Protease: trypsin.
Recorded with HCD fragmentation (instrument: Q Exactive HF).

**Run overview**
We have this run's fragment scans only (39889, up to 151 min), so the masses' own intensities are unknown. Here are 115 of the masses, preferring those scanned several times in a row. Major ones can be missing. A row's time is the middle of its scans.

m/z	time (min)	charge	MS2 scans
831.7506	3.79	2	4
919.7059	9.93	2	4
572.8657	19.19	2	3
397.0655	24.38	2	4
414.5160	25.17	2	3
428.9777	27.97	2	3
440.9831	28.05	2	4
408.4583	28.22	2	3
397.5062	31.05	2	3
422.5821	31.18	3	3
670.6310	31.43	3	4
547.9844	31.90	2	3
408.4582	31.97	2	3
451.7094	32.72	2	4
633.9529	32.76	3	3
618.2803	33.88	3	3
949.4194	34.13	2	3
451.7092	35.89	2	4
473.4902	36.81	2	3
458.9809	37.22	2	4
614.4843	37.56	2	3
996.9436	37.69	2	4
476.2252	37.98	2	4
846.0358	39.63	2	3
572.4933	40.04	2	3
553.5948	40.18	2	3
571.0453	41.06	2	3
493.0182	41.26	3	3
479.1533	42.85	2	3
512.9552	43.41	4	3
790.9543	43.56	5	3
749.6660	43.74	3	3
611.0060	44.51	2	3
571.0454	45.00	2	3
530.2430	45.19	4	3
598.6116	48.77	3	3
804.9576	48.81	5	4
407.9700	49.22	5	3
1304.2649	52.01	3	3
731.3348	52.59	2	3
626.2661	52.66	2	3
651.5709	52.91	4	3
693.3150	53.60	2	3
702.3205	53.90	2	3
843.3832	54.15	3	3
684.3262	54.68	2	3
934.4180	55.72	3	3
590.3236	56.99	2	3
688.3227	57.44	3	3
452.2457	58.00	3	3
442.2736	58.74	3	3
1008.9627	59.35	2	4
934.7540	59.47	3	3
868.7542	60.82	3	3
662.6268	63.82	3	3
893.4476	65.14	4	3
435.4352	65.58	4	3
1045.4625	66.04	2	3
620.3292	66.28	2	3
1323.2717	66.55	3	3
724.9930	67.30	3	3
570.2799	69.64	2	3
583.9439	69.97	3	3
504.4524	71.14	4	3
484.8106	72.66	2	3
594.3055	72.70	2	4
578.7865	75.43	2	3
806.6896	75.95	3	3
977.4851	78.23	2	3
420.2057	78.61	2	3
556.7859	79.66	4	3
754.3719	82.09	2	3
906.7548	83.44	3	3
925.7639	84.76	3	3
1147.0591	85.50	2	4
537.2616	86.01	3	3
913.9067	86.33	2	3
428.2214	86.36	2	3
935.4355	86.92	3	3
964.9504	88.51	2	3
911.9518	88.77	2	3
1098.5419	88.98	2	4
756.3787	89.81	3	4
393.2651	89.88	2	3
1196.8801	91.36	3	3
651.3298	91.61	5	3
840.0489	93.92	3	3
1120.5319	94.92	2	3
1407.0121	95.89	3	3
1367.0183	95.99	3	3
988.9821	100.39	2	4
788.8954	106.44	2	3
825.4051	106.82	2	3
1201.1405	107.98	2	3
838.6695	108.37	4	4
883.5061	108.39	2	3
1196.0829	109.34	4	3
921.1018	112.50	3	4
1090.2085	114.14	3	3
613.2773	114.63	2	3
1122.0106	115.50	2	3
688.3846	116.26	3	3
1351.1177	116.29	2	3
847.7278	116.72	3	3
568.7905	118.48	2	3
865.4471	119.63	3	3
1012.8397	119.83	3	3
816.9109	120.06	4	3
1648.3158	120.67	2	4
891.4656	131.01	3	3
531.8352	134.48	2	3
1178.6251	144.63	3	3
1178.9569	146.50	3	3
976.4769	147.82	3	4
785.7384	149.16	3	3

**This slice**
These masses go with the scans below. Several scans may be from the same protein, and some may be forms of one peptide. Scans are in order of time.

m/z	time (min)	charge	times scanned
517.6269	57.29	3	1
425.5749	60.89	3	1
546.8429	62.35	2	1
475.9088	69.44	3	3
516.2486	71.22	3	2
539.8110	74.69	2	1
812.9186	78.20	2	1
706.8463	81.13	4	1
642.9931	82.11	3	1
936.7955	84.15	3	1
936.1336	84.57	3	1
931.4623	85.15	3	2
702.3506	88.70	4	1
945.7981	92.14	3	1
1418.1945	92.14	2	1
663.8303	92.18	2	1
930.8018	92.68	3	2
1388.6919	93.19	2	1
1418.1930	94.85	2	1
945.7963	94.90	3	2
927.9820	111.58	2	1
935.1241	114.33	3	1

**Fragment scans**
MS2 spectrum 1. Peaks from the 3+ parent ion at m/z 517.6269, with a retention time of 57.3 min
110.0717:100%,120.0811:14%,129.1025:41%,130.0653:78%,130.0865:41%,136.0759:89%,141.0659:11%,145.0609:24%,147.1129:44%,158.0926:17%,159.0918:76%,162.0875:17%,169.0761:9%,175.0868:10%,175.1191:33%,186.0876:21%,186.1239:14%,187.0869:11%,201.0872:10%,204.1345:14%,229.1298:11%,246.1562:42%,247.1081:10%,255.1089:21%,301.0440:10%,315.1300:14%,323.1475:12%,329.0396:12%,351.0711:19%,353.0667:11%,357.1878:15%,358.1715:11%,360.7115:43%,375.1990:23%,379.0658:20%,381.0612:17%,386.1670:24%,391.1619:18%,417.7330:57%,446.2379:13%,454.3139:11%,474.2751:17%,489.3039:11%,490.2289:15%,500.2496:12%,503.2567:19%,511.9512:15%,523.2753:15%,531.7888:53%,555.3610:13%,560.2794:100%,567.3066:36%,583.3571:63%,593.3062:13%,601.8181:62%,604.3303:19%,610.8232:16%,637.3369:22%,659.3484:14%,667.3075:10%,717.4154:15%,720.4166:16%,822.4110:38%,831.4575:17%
What each peak is: Imm-H 110.0717; b5 583.3571; b11-H2O^2+ 601.8181; b7^2+ 417.7330; b9^2+ 531.7888; y1 147.1129; b6^2+ 360.7115; y1-H2O 129.1025; y1-NH3 130.0865; b10^2+ 567.3066; b12-H2O^2+ 637.3369; y6 604.3303; y8 831.4575; b8^2+ 474.2751; b11^2+ 610.8232; b6 720.4166; prec-NH3^3+ 511.9512; y7 717.4154; b9-NH3^2+ 523.2753; a5 555.3610; b4 454.3139; y5 489.3039
Assignment: R(me)LLGEHNLDASAIK (likely); or RLLGE(me)HNLDASAIK (unlikely)
Same sequence; the site is what is uncertain.

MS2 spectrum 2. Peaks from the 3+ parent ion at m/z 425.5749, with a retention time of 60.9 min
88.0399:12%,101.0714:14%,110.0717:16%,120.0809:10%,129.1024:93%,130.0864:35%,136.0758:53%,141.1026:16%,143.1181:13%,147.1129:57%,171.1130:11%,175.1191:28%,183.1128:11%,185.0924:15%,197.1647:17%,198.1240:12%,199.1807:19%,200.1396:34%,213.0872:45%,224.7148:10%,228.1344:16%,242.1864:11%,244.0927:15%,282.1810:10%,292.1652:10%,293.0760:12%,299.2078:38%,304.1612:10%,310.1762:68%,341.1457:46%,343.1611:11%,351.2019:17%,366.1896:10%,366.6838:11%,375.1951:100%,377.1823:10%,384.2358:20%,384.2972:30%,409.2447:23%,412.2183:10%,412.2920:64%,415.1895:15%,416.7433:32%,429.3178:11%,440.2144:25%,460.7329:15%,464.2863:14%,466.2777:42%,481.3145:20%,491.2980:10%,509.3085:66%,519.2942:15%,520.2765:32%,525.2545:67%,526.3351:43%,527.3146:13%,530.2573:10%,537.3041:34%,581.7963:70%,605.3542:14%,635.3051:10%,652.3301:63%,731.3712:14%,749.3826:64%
What each peak is: y6^2+ 375.1951; y1-H2O 129.1024; y2 310.1762; b5-NH3 509.3085; b4 412.2920; y6 749.3826; y5 652.3301; y1 147.1129; Imm-Y 136.0758; internal-PDQ 341.1457; internal-PD 213.0872; b5 526.3351; b3 299.2078; y1-NH3 130.0864; y4 537.3041; internal-LN-CO 200.1396; y4-NH3 520.2765; a4 384.2972; internal-LNPD 440.2144; y3 409.2447; b3-H2O^2+ 141.1026; internal-LN 228.1344; internal-PD-CO 185.0924; internal-DQ 244.0927; y4-H2O 519.2942; y6-H2O 731.3712; Imm-Q 101.0714; internal-LG-CO 143.1181; Imm-D 88.0399; b2 242.1864; internal-LG 171.1130; internal-DQV 343.1611; y6-NH3^2+ 366.6838; y2-H2O 292.1652; y6-H2O^2+ 366.1896; y5-NH3 635.3051; b3-NH3 282.1810
Assignment: KLGLNPDQVYK (confident)

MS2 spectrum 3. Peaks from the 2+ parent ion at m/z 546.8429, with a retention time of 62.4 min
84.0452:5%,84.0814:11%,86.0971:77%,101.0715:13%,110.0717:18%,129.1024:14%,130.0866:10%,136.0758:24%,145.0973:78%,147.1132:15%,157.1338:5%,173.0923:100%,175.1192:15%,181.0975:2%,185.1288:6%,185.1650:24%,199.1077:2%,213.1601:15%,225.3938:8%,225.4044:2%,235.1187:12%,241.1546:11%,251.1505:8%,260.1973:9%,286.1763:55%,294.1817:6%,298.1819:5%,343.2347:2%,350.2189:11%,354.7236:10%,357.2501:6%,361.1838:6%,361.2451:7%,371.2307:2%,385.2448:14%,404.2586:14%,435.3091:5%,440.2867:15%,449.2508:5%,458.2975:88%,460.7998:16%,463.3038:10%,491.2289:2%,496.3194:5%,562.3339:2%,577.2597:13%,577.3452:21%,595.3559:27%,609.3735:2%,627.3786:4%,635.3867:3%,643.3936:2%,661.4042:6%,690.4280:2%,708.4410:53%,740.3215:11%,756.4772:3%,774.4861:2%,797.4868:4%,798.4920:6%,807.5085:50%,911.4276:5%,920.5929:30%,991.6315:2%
What each peak is: b2 173.0923; y4 458.2975; a2 145.0973; Imm-L/I 86.0971; b3 286.1763; y6 708.4410; y7 807.5085; y8 920.5929; y5 595.3559; internal-LV-CO 185.1650; y5-H2O 577.3452; Imm-H 110.0717; y8^2+ 460.7998; y1 147.1132; internal-LV 213.1601; y4-H2O 440.2867; y1-H2O 129.1024; b4 385.2448; y7^2+ 404.2586; internal-HP 235.1187; internal-VIH 350.2189; Imm-K-NH3 84.0814; internal-LVIH 463.3038; y6^2+ 354.7236; y1-NH3 130.0866; y2 260.1973; internal-IH 251.1505; y3 361.2451; a4 357.2501; internal-AL 185.1288; internal-AL-CO 157.1338; y9^2+ 496.3194; y5^2+ 298.1819; internal-IHPT 449.2508; b6 635.3867; internal-PT 199.1077; y3-H2O 343.2347; y6-H2O 690.4280; y9 991.6315; internal-PT-H2O 181.0975
Assignment: TALVIHPTLK (confident)
Likely interfering peptide: KLGVQTVAVYSEADR [z=3] - y1 175.1192; y3 361.1838; y5 577.2597; b6 627.3786; y6 740.3215; b8 797.4868

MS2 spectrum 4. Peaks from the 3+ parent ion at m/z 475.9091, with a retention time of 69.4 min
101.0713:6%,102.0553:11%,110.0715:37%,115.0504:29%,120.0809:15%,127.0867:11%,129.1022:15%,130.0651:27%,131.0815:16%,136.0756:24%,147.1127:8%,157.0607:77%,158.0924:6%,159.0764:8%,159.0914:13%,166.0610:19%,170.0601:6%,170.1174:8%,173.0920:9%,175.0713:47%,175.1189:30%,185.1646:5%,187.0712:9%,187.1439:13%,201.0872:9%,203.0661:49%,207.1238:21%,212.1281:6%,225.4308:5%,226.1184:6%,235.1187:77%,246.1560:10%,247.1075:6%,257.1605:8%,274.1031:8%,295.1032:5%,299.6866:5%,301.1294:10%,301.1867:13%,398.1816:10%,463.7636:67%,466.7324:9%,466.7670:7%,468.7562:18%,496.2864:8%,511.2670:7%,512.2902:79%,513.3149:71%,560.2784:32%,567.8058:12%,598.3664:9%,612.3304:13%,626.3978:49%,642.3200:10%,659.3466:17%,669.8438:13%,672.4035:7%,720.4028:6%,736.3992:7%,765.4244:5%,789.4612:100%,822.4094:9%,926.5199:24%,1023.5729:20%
What each peak is: y6 789.4612; y8^2+ 512.2902; internal-PH 235.1187; y4 513.3149; y7^2+ 463.7636; b2 203.0661; y5 626.3978; a2 175.0713; Imm-H 110.0715; y1 175.1189; y7 926.5199; Imm-Y 136.0756; internal-PH-CO 207.1238; y8 1023.5729; y10^2+ 612.3304; y11^2+ 669.8438; y9-H2O^2+ 567.8058; Imm-E 102.0553; internal-HY 301.1294; internal-PHY 398.1816; internal-AE-CO 173.0920; internal-DA 187.0712; internal-AE 201.0872; b3 274.1031; y4^2+ 257.1605; internal-DA-CO 159.0764; y4-NH3 496.2864; internal-PHYL 511.2670; internal-PQ 226.1184; Imm-Q 101.0713; y1-NH3 158.0924
Assignment: SDAEPHYLPQLR (confident)

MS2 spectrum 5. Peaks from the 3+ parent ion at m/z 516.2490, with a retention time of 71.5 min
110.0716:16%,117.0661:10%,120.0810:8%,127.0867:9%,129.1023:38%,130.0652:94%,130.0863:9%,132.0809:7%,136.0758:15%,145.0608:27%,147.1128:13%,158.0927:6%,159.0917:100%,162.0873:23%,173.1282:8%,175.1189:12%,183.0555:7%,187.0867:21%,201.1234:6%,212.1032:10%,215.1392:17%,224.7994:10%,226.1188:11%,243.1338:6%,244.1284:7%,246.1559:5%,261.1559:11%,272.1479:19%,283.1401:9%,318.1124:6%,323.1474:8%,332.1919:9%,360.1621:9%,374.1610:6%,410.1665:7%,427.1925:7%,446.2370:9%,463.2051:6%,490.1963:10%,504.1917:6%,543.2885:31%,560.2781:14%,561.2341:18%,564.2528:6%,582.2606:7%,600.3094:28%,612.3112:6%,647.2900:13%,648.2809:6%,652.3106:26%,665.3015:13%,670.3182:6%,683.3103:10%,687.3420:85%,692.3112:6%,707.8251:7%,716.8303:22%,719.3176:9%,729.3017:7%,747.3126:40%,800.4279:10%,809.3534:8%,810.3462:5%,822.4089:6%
What each peak is: Imm-W 159.0917; y7 687.3420; b6 747.3126; y1-H2O 129.1023; y5 543.2885; y6 600.3094; internal-SG 145.0608; y12^2+ 652.3106; y5^2+ 272.1479; b5 561.2341; y1 147.1128; y2 261.1559; b2-H2O 226.1188; b4 490.1963; y8 800.4279; internal-SG-CO 117.0661; internal-PN 212.1032; y4 446.2370; y3 332.1919; a6 719.3176; y1-NH3 130.0863; internal-PNA 283.1401; internal-LS-CO 173.1282; b2 244.1284; b6-H2O 729.3017; b6^2+ 374.1610; internal-MDA 318.1124; internal-MDAW 504.1917; y7-NH3 670.3182; internal-LS 201.1234
Assignment: DKMDAWLSGPNANK (confident)

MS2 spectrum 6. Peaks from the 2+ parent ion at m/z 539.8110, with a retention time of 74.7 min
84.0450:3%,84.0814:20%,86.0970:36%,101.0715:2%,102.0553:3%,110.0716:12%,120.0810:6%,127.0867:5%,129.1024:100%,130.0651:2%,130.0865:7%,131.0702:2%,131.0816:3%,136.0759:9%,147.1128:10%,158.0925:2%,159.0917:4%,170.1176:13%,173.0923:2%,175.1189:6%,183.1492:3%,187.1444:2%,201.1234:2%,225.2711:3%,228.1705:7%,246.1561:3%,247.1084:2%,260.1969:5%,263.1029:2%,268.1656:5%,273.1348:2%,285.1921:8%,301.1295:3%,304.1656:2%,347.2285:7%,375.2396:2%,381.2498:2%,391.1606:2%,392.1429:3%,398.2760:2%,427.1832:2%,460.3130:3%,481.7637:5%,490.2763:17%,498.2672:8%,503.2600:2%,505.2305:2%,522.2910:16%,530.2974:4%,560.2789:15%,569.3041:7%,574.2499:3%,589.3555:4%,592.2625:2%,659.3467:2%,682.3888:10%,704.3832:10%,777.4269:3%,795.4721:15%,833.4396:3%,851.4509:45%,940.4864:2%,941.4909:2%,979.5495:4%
What each peak is: y1-H2O 129.1024; y7 851.4509; Imm-L/I 86.0970; Imm-K-NH3 84.0814; y8^2+ 490.2763; y1 147.1128; y6 704.3832; b2 228.1705; y3 347.2285; y1-NH3 130.0865; Imm-F 120.0810; y8-NH3^2+ 481.7637; y2 260.1969; y5 589.3555; y8 979.5495; y4 460.3130; internal-FDE 392.1429; y7-H2O 833.4396; Imm-E-H2O 84.0450; Imm-E 102.0553; b3 375.2396; internal-FDEL 505.2305
Assignment: VKFDELSLK (confident)

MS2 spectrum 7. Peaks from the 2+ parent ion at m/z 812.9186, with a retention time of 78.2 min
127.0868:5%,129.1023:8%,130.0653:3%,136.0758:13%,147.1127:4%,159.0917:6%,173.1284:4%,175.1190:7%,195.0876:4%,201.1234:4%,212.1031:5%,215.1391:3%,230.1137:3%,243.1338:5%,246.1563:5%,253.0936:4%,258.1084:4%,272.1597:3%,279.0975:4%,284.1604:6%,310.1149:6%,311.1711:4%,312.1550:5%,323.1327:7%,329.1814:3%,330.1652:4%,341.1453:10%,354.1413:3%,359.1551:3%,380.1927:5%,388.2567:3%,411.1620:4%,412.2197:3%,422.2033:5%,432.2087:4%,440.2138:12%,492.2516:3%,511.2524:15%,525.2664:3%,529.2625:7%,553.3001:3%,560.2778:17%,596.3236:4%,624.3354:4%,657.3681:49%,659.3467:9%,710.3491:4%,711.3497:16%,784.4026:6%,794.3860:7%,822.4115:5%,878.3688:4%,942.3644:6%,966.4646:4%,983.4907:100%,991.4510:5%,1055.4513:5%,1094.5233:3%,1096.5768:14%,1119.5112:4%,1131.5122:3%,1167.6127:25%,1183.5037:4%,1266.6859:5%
What each peak is: y9 983.4907; y6 657.3681; y11 1167.6127; b6-H2O 511.2524; y10 1096.5768; b5-H2O 440.2138; b6 529.2625; y1 175.1190; internal-PN 212.1031; b7-H2O 624.3354; y9-NH3 966.4646; internal-TNL-H2O 311.1711; internal-TI 215.1391; internal-TNL 329.1814; internal-GAT 230.1137; y9^2+ 492.2516
Assignment: DGATIAIPNDPTNLGR (probable)
Likely interfering peptide: IESIQLM(ox)MDSETGR [z=2] - b2 243.1338; b3 330.1652; y8 942.3644; y9 1055.4513; y10 1183.5037

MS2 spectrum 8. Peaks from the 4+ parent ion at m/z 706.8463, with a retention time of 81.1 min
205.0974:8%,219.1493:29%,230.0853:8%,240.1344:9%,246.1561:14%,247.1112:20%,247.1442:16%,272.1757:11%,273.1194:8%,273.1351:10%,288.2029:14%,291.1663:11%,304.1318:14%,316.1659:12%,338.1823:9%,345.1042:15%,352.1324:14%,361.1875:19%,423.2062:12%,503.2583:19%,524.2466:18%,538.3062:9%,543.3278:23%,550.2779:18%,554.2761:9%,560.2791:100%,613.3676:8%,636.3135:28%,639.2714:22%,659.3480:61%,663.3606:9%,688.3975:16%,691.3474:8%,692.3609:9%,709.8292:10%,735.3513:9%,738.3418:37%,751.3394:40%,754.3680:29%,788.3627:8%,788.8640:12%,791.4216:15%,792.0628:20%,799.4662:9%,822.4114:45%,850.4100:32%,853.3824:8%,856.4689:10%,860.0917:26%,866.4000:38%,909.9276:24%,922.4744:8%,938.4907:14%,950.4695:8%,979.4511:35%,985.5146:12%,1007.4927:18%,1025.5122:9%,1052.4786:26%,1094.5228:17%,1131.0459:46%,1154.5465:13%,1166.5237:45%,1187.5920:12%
What each peak is: y21^2+ 1131.0459; y6 751.3394; b9 866.4000; y8 979.4511; y7 850.4100; y21^3+ 754.3680; y5 636.3135; y24^3+ 860.0917; y22^3+ 792.0628; b2 247.1112; b3 304.1318; internal-M(ox)GF 352.1324; y22^2+ 1187.5920; y9^2+ 554.2761; b3-CH4SO 240.1344; y20^3+ 735.3513; y16^2+ 922.4744
Assignment: VM(ox)GFIGGTSDRPAPISDKEVDAIM(diox)NR (possible)

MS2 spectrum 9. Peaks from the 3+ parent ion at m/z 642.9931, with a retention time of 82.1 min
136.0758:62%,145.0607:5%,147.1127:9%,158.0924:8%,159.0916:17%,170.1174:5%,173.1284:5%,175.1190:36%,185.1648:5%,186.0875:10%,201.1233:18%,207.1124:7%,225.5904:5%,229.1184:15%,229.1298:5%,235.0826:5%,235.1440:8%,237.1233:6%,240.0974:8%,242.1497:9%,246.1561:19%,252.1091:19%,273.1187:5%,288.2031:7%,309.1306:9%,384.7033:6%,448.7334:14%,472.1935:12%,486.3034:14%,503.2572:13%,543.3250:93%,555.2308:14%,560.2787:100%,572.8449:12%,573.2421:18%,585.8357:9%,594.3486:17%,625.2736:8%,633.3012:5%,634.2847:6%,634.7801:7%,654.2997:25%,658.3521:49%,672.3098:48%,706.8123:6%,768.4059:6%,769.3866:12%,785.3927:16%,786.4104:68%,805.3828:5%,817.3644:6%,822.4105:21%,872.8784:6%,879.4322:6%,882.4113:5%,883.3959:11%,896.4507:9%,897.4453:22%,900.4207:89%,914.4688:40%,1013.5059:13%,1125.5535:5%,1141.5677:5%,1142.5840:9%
What each peak is: y5 543.3250; b8 900.4207; y7 786.4104; Imm-Y 136.0758; y6 658.3521; b6 672.3098; y8 914.4688; y1 175.1190; b6-H2O 654.2997; y8-NH3 897.4453; b2 252.1091; b5 573.2421; internal-TV 201.1233; b7 785.3927; internal-LD 229.1184; y4 486.3034; b5-H2O 555.2308; y8-H2O^2+ 448.7334; b9 1013.5059; b4 472.1935; y7-NH3 769.3866; b8-NH3 883.3959; b3 309.1306; y8-H2O 896.4507; y10 1142.5840; internal-IQ 242.1497; y1-NH3 158.0924; y4-NH3^2+ 235.1440; y2 288.2031; y7-H2O 768.4059; y7-H2O^2+ 384.7033; internal-TV-CO 173.1284; b8-H2O 882.4113; y10-NH3 1125.5535; b2-NH3 235.0826; b10 1141.5677
Assignment: NHGYTVLDIQQDGPTIR (confident)

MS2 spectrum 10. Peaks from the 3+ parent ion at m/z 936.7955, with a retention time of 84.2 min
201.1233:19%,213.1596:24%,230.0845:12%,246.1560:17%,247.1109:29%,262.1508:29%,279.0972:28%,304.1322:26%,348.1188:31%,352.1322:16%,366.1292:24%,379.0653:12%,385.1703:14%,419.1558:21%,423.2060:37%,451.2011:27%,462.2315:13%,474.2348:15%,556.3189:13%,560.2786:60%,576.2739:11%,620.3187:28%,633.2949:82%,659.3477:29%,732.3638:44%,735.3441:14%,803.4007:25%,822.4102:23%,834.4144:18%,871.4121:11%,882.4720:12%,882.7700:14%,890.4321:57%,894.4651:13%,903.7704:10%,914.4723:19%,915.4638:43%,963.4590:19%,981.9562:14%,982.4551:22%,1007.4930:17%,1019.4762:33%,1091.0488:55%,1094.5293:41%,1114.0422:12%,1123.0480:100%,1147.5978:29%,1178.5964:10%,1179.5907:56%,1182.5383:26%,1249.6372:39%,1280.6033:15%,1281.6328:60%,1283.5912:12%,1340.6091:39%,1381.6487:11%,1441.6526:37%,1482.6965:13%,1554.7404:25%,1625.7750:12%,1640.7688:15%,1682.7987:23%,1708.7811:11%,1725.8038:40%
What each peak is: y21^2+ 1123.0480; y24^2+ 1281.6328; y22^2+ 1179.5907; y21-CH4SO^2+ 1091.0488; prec-CH4SO^3+ 915.4638; y20^2+ 1094.5293; y24-CH4SO^2+ 1249.6372; a4 423.2060; b2 247.1109; y22-CH4SO^2+ 1147.5978; y5 620.3187; b4 451.2011; b3 304.1322; y16^2+ 914.4723; y8 963.4590; y7 834.4144; internal-M(ox)GF 352.1322; y6 735.3441; y5-CH4SO 556.3189; y16-CH4SO^2+ 882.4720; y21-H2O^2+ 1114.0422; y25^3+ 903.7704
Assignment: VM(ox)GFIGGTSDRPAPISDKEVDAIM(ox)NR (probable)

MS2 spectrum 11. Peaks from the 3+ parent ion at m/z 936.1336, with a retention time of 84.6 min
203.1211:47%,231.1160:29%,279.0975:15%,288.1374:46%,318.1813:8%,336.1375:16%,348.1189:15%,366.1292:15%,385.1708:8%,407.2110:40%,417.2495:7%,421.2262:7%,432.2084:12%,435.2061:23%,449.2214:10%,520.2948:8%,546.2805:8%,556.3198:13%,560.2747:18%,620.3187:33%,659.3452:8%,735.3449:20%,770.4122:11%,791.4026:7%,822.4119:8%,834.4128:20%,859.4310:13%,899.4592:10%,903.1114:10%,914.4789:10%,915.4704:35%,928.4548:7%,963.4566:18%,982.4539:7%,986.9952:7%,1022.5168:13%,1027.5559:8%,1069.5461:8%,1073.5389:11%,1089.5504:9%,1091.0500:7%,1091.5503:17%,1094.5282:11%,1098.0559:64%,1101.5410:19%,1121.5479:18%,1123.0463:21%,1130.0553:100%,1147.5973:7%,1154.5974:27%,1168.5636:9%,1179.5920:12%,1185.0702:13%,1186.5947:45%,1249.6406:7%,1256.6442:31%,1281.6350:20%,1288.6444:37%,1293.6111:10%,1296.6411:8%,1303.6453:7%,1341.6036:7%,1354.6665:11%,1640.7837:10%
What each peak is: -
Assignment: no confident match

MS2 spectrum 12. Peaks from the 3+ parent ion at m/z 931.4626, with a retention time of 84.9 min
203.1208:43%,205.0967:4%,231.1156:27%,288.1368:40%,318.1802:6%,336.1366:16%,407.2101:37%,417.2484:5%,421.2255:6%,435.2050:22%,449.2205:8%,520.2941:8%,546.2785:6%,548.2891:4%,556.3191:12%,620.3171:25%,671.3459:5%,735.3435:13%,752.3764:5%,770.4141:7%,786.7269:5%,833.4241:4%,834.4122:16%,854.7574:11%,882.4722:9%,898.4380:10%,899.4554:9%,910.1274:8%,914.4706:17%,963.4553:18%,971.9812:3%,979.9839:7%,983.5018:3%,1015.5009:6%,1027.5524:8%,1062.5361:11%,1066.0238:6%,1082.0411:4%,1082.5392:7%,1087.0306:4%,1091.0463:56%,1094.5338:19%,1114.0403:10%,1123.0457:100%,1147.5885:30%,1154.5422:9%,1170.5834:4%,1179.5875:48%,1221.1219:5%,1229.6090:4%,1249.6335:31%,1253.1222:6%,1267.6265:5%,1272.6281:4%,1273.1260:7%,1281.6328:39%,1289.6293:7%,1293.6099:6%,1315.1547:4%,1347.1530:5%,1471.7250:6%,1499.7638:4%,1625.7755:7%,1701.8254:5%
Relative to scan 10, the neutral mass is about 16.00 Da lighter. The peaks in common include that scan's y6, y7, y8, y16^2+, y20^2+, y21^2+, y22^2+ and y24^2+. Shifted by that mass, divided by the ion's charge: scan 10's b2 to 231.1156, b3 to 288.1368, b4 to 435.2050, y25^3+ to 898.4380.
What each peak is: y21^2+ 1123.0457; y21-CH4SO^2+ 1091.0463; y22^2+ 1179.5875; a2 203.1208; b3 288.1368; y24^2+ 1281.6328; a4 407.2101; y24-CH4SO^2+ 1249.6335; y22-CH4SO^2+ 1147.5885; b2 231.1156; y5 620.3171; b4 435.2050; y20^2+ 1094.5338; y8 963.4553; y16^2+ 914.4706; y7 834.4122; internal-MGF 336.1366; y6 735.3435; y5-CH4SO 556.3191; y24^3+ 854.7574; y20-CH4SO^2+ 1062.5361; y25^3+ 898.4380; b22-NH3^2+ 1114.0403; y8-CH4SO 899.4554; y16-CH4SO^2+ 882.4722; internal-MGFI 449.2205; a5 520.2941; y9-CH4SO 1027.5524; prec-CH4SO^3+ 910.1274; b19^2+ 979.9839; y24-NH3^2+ 1273.1260; b13 1289.6293; y7-CH4SO 770.4141; y18^2+ 1015.5009; y23^2+ 1253.1222; y19^2+ 1066.0238; y11 1293.6099; y9^2+ 546.2785; internal-GFI 318.1802; y13^2+ 752.3764; y6-CH4SO 671.3459; y25^2+ 1347.1530; b17 1701.8254; y23-CH4SO^2+ 1221.1219; b23-NH3^2+ 1170.5834; b5 548.2891; b15 1499.7638; b21^2+ 1087.0306; internal-GF 205.0967; y25-CH4SO^2+ 1315.1547; y11-CH4SO 1229.6090; y18-CH4SO^2+ 983.5018; y17^2+ 971.9812
Assignment: VMGFIGGTSDRPAPISDKEVDAIM(ox)NR (confident)

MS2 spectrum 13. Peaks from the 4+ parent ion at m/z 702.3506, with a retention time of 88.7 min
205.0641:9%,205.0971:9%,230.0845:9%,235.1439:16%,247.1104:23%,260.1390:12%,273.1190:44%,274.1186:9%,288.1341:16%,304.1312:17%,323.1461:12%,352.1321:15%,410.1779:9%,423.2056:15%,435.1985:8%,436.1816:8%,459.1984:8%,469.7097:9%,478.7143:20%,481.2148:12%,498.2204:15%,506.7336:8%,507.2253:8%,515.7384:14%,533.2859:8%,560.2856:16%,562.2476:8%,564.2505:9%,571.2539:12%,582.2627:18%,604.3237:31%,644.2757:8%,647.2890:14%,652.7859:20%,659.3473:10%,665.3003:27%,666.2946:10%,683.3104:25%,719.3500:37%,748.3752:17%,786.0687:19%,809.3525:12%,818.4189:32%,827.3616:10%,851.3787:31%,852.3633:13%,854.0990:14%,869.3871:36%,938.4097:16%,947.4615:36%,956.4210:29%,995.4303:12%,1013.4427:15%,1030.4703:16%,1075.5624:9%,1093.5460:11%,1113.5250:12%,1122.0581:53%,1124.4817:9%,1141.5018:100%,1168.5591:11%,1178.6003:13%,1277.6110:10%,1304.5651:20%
What each peak is: -
Assignment: not identified

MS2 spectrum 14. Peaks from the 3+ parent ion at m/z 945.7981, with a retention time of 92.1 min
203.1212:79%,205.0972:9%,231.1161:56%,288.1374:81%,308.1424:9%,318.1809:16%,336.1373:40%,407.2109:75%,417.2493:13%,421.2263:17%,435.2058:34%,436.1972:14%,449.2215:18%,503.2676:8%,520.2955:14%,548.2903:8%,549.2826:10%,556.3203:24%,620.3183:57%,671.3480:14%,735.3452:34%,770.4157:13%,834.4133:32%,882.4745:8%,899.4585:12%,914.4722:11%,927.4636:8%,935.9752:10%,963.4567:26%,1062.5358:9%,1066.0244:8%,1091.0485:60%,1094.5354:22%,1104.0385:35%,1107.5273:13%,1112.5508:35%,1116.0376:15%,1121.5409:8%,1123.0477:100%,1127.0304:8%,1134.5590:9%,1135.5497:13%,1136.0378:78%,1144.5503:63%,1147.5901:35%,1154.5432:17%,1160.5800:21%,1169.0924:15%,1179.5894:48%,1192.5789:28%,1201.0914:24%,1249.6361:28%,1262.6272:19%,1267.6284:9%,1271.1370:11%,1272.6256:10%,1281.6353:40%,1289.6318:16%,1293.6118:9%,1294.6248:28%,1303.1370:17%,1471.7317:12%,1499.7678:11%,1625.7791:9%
Relative to scan 10, this peptide measures about 27.01 Da heavier. Shared peaks include scan 10's y5, y6, y7 and y8.
What each peak is: b3 288.1374; a2 203.1212; y21-NH3^2+ 1136.0378; a4 407.2109; y21^2+ 1144.5503; y5 620.3183; b2 231.1161; internal-MGF 336.1373; y21-CH4SO^2+ 1112.5508; y6 735.3452; b4 435.2058; y7 834.4133; y22-NH3^2+ 1192.5789; y24-NH3^2+ 1294.6248; y8 963.4567; y22^2+ 1201.0914; y5-CH4SO 556.3203; internal-MGFI 449.2215; y24^2+ 1303.1370; internal-GFI 318.1809; b13 1289.6318; y22-CH4SO^2+ 1169.0924; y20^2+ 1116.0376; y3 436.1972; a5 520.2955; y6-CH4SO 671.3480; y20-NH3^2+ 1107.5273; b22-NH3^2+ 1135.5497; y7-CH4SO 770.4157; y8-CH4SO 899.4585; y24-CH4SO^2+ 1271.1370; b15 1499.7678; y4 549.2826; y11-CH4SO 1272.6256; y16^2+ 935.9752; internal-GF 205.0972; y9 1134.5590; b5 548.2903; b11 1121.5409; y16-NH3^2+ 927.4636
Assignment: VMGFIGGTSDRPAPISDK(carb)EVDAIM(ox)NR (probable)

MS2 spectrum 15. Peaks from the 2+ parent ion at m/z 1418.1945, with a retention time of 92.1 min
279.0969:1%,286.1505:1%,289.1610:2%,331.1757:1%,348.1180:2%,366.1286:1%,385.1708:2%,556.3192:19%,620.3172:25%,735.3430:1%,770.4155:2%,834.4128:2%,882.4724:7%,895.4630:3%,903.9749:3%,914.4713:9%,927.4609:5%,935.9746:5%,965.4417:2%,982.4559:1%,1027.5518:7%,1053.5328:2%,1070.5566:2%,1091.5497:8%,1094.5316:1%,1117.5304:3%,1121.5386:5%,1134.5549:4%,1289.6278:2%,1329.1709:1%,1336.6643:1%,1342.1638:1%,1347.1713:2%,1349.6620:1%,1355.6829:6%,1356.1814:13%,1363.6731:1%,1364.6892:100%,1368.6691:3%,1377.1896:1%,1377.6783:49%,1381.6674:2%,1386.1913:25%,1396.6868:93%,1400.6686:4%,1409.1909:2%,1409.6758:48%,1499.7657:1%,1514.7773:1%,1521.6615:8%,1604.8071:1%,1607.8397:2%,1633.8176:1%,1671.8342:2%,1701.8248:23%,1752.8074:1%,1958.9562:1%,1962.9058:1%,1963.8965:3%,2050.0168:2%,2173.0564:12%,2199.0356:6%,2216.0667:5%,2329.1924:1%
What each peak is: prec-NH3^2+ 1409.6758; prec-CH4SO^2+ 1386.1913; y5 620.3172; b17 1701.8248; y5-CH4SO 556.3192; b21-NH3 2199.0356; b11 1121.5386; y16^2+ 935.9746; b21 2216.0667; y16-NH3^2+ 927.4609; y9 1134.5549; y16-CH4SO^2+ 903.9749; y9-NH3 1117.5304; y9-CH4SO 1070.5566; y7 834.4128; prec-H2O^2+ 1409.1909; y7-CH4SO 770.4155; b13 1289.6278; y2 289.1610; b10 965.4417; b15 1499.7657; y6 735.3430
Assignment: VMGFIGGTSDRPAPISDK(carb)EVDAIM(ox)NR (unlikely)

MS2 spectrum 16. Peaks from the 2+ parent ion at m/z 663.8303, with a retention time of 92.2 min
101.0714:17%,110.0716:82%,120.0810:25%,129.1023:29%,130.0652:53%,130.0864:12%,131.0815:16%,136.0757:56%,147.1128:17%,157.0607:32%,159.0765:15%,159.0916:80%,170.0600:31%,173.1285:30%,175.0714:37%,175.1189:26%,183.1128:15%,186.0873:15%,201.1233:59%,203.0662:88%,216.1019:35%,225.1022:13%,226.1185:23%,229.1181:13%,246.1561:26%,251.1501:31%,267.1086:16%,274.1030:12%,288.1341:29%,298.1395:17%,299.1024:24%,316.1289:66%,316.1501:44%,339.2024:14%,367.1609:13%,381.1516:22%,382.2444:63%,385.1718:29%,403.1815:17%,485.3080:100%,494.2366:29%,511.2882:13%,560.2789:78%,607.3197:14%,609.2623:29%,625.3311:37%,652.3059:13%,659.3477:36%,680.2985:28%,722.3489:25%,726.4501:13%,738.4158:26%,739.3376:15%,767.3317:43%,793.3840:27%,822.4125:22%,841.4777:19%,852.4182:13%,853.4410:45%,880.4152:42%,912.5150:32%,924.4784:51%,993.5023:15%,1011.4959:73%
What each peak is: b2 203.0662; Imm-H 110.0716; y3 382.2444; y8 924.4784; y7 853.4410; b3 316.1501; y5 625.3311; a2 175.0714; internal-INEH 494.2366; b4-H2O 385.1718; y6 738.4158; internal-NEH 381.1516; b4 403.1815; b3-H2O 298.1395; y9-H2O 993.5023; y5-H2O 607.3197; y4 511.2882; internal-SAD 274.1030
Assignment: SDLSADINEHLI (confident)

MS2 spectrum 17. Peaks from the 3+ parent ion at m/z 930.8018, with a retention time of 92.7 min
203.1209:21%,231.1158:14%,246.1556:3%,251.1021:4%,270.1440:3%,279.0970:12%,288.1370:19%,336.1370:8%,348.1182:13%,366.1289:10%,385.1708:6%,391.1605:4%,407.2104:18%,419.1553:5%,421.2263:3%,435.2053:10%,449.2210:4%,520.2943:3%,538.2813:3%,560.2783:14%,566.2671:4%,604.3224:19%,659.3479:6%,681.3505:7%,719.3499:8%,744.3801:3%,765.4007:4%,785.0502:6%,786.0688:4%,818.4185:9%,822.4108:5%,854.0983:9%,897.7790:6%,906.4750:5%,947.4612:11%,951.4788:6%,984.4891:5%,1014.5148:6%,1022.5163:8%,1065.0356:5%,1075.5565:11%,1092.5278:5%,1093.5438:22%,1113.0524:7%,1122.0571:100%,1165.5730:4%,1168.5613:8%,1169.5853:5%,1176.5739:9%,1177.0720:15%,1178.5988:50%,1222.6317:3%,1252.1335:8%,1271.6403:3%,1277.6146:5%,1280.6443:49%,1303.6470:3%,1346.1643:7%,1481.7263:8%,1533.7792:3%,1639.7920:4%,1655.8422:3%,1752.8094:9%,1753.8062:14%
What each peak is: -
Assignment: not identified

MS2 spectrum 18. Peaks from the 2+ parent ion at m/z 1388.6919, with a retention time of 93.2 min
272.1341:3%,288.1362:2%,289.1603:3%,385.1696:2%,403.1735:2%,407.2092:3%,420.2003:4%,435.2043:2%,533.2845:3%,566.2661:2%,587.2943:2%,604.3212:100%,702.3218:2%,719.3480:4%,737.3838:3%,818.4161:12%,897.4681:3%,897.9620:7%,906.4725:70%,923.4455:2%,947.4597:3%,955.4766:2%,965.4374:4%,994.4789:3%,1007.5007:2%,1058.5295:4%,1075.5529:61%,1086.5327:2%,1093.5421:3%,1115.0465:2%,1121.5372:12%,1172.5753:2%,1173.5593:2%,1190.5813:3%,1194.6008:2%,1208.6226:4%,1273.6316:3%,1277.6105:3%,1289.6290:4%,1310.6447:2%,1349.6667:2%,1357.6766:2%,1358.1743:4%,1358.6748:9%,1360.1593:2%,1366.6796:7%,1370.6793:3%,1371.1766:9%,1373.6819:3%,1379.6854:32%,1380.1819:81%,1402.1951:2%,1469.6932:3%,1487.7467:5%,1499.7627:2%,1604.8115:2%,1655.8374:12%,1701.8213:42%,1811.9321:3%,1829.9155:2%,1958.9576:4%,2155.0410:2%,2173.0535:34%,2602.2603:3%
Against scan 12, this peptide measures about 16.00 Da lighter. The peaks in common include that scan's b3, b4, b13, b15 and b17. Shifted by that mass: that scan's y5 to 604.3212, y6 to 719.3480, y7 to 818.4161, y8 to 947.4597, y11 to 1277.6105.
What each peak is: y5 604.3212; prec-NH3^2+ 1380.1819; y16^2+ 906.4725; y9 1075.5529; b17 1701.8213; b21 2173.0535; prec-H2O^2+ 1379.6854; b11 1121.5372; y15 1655.8374; y7 818.4161; y16-NH3^2+ 897.9620; y13 1487.7467; y6 719.3480; b19 1958.9576; b10 965.4374; b13 1289.6290; y3 420.2003; y9-NH3 1058.5295; y8 947.4597; y16-H2O^2+ 897.4681; y2-NH3 272.1341; a4 407.2092; y24^2+ 1273.6316; y16 1811.9321; b25 2602.2603; y2 289.1603; a11 1093.5421; y11 1277.6105; y4 533.2845; y10 1190.5813; b4 435.2043; y20^2+ 1086.5327; b15 1499.7627; b6-H2O 587.2943; y21^2+ 1115.0465; y10-H2O 1172.5753; b3 288.1362; y17-NH3^2+ 955.4766; y3-NH3 403.1735; y18^2+ 1007.5007; b21-H2O 2155.0410; y10-NH3 1173.5593; b18 1829.9155; y6-NH3 702.3218
Assignment: VMGFIGGTSDRPAPISDKEVDAIMNR (confident)

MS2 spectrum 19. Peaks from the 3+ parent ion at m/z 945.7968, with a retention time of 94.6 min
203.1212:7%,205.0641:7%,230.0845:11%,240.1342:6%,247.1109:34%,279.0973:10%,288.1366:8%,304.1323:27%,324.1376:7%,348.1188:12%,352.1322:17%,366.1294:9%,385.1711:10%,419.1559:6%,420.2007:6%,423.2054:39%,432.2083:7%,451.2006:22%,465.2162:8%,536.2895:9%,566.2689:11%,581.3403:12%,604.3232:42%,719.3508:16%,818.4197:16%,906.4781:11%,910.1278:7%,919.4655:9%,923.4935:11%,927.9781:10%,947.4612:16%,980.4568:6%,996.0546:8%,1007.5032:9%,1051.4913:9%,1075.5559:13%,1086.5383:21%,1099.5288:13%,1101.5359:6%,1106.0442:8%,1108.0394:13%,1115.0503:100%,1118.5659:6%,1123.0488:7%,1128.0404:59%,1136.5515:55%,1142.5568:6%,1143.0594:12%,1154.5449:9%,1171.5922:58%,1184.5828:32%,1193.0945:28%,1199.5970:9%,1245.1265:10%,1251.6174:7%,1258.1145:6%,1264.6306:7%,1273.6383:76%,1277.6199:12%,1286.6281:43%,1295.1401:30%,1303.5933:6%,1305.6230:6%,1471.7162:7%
What each peak is: -
Assignment: no reliable match

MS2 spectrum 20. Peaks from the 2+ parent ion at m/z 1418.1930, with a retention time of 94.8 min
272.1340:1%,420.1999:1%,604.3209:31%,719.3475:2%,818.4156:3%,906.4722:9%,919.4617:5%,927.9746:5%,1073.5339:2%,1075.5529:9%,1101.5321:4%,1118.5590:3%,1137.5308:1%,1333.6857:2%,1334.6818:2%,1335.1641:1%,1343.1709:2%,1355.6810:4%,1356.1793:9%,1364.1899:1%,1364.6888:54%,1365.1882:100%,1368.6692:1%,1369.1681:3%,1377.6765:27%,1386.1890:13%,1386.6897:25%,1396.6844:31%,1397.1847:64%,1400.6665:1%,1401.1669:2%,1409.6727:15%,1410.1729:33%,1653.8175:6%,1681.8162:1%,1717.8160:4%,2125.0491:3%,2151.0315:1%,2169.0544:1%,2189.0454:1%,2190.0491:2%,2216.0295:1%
What each peak is: prec-NH3^2+ isotope 1410.1729; y5 604.3209; prec-CH4SO^2+ isotope 1386.6897; prec-NH3^2+ 1409.6727; prec-CH4SO^2+ 1386.1890; b17-CH4SO 1653.8175; y16^2+ 927.9746; y16-NH3^2+ 919.4617; y9-NH3 1101.5321; b17 1717.8160; y9 1118.5590; y7 818.4156; b11-CH4SO 1073.5339; y6 719.3475; b11 1137.5308; y3 420.1999; y2-NH3 272.1340; y15-NH3 1681.8162
Assignment: VM(ox)GFIGGTSDRPAPISDK(carb)EVDAIMNR (unlikely)

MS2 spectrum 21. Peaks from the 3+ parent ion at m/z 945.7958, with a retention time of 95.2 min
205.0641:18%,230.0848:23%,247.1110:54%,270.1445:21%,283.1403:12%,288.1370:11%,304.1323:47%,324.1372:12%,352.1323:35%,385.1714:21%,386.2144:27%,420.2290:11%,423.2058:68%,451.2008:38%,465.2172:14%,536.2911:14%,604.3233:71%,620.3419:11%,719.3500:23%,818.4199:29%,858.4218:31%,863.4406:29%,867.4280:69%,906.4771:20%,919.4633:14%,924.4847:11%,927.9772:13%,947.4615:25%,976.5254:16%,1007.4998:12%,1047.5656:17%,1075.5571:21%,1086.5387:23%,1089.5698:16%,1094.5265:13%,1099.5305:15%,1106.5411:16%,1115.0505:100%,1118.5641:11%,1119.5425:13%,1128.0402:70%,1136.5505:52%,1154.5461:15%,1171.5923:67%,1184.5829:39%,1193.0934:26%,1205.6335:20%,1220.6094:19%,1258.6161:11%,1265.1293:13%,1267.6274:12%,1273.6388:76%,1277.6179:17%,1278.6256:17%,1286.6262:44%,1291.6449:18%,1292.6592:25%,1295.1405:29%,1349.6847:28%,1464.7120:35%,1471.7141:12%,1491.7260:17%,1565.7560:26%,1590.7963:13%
What each peak is: -
Assignment: not identified

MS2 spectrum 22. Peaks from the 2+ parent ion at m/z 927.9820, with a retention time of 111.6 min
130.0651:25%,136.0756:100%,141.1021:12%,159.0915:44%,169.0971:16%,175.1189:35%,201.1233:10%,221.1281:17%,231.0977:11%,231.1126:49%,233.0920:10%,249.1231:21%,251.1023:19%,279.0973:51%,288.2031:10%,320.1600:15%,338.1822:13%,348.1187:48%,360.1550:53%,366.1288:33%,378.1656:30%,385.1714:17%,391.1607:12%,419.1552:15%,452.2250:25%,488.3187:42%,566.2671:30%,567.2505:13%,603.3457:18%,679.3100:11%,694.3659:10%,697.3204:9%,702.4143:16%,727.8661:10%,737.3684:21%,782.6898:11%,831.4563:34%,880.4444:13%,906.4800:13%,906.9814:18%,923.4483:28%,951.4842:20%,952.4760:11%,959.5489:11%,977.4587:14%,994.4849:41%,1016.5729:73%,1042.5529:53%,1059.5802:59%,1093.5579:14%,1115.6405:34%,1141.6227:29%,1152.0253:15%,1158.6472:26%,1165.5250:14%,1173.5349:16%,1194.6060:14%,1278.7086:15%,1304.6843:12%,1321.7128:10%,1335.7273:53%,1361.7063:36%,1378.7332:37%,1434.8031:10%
What each peak is: Imm-Y 136.0756; y9 1059.5802; y9-NH3 1042.5529; b3-H2O 360.1550; b2-H2O 231.1126; y4 488.3187; y12 1378.7332; y12-NH3 1361.7063; y1 175.1189; y7 831.4563; b3 378.1656; y10-NH3 1141.6227; y10 1158.6472; b2 249.1231; y5 603.3457; a2 221.1281; y6 702.4143; internal-VGY 320.1600; y11-NH3 1304.6843; b6-H2O 679.3100; internal-TE 231.0977; internal-SI 201.1233; y2 288.2031; y11 1321.7128; b6 697.3204
Assignment: FTEVGYVGK(carb)EVDSIIR (probable)

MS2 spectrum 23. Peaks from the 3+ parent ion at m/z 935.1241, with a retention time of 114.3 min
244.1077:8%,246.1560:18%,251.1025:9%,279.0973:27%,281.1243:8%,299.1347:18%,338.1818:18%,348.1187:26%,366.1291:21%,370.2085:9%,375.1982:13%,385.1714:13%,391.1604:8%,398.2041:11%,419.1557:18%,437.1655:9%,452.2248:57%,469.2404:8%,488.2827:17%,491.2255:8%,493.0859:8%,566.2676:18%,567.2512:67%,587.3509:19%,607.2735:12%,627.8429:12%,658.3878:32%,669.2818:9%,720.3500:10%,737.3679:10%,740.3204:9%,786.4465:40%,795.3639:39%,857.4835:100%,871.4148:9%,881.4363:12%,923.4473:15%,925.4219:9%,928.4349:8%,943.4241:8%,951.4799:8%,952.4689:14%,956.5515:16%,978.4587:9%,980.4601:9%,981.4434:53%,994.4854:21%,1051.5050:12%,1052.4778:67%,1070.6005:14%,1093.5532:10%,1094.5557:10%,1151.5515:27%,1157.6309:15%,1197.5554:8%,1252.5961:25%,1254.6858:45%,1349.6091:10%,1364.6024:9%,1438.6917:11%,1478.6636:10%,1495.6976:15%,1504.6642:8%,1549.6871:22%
What each peak is: -
Assignment: no confident match

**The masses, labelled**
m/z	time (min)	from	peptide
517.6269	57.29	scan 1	R(me)LLGEHNLDASAIK (site uncertain)
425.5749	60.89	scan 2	KLGLNPDQVYK
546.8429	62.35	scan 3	TALVIHPTLK
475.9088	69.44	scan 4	SDAEPHYLPQLR
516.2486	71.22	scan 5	DKMDAWLSGPNANK
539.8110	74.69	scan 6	VKFDELSLK
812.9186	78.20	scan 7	DGATIAIPNDPTNLGR
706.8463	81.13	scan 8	VM(ox)GFIGGTSDRPAPISDKEVDAIM(diox)NR (only a guess)
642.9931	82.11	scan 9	NHGYTVLDIQQDGPTIR
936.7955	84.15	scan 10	VM(ox)GFIGGTSDRPAPISDKEVDAIM(ox)NR
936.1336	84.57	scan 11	unknown
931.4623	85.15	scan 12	VMGFIGGTSDRPAPISDKEVDAIM(ox)NR
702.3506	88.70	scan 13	unknown
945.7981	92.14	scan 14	VMGFIGGTSDRPAPISDK(carb)EVDAIM(ox)NR
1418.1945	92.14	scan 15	VMGFIGGTSDRPAPISDK(carb)EVDAIM(ox)NR (only a guess)
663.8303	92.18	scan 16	SDLSADINEHLI
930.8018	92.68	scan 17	unknown
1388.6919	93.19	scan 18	VMGFIGGTSDRPAPISDKEVDAIMNR
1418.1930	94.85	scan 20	VM(ox)GFIGGTSDRPAPISDK(carb)EVDAIMNR (only a guess)
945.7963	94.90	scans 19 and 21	unknown
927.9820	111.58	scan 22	FTEVGYVGK(carb)EVDSIIR
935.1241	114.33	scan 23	unknown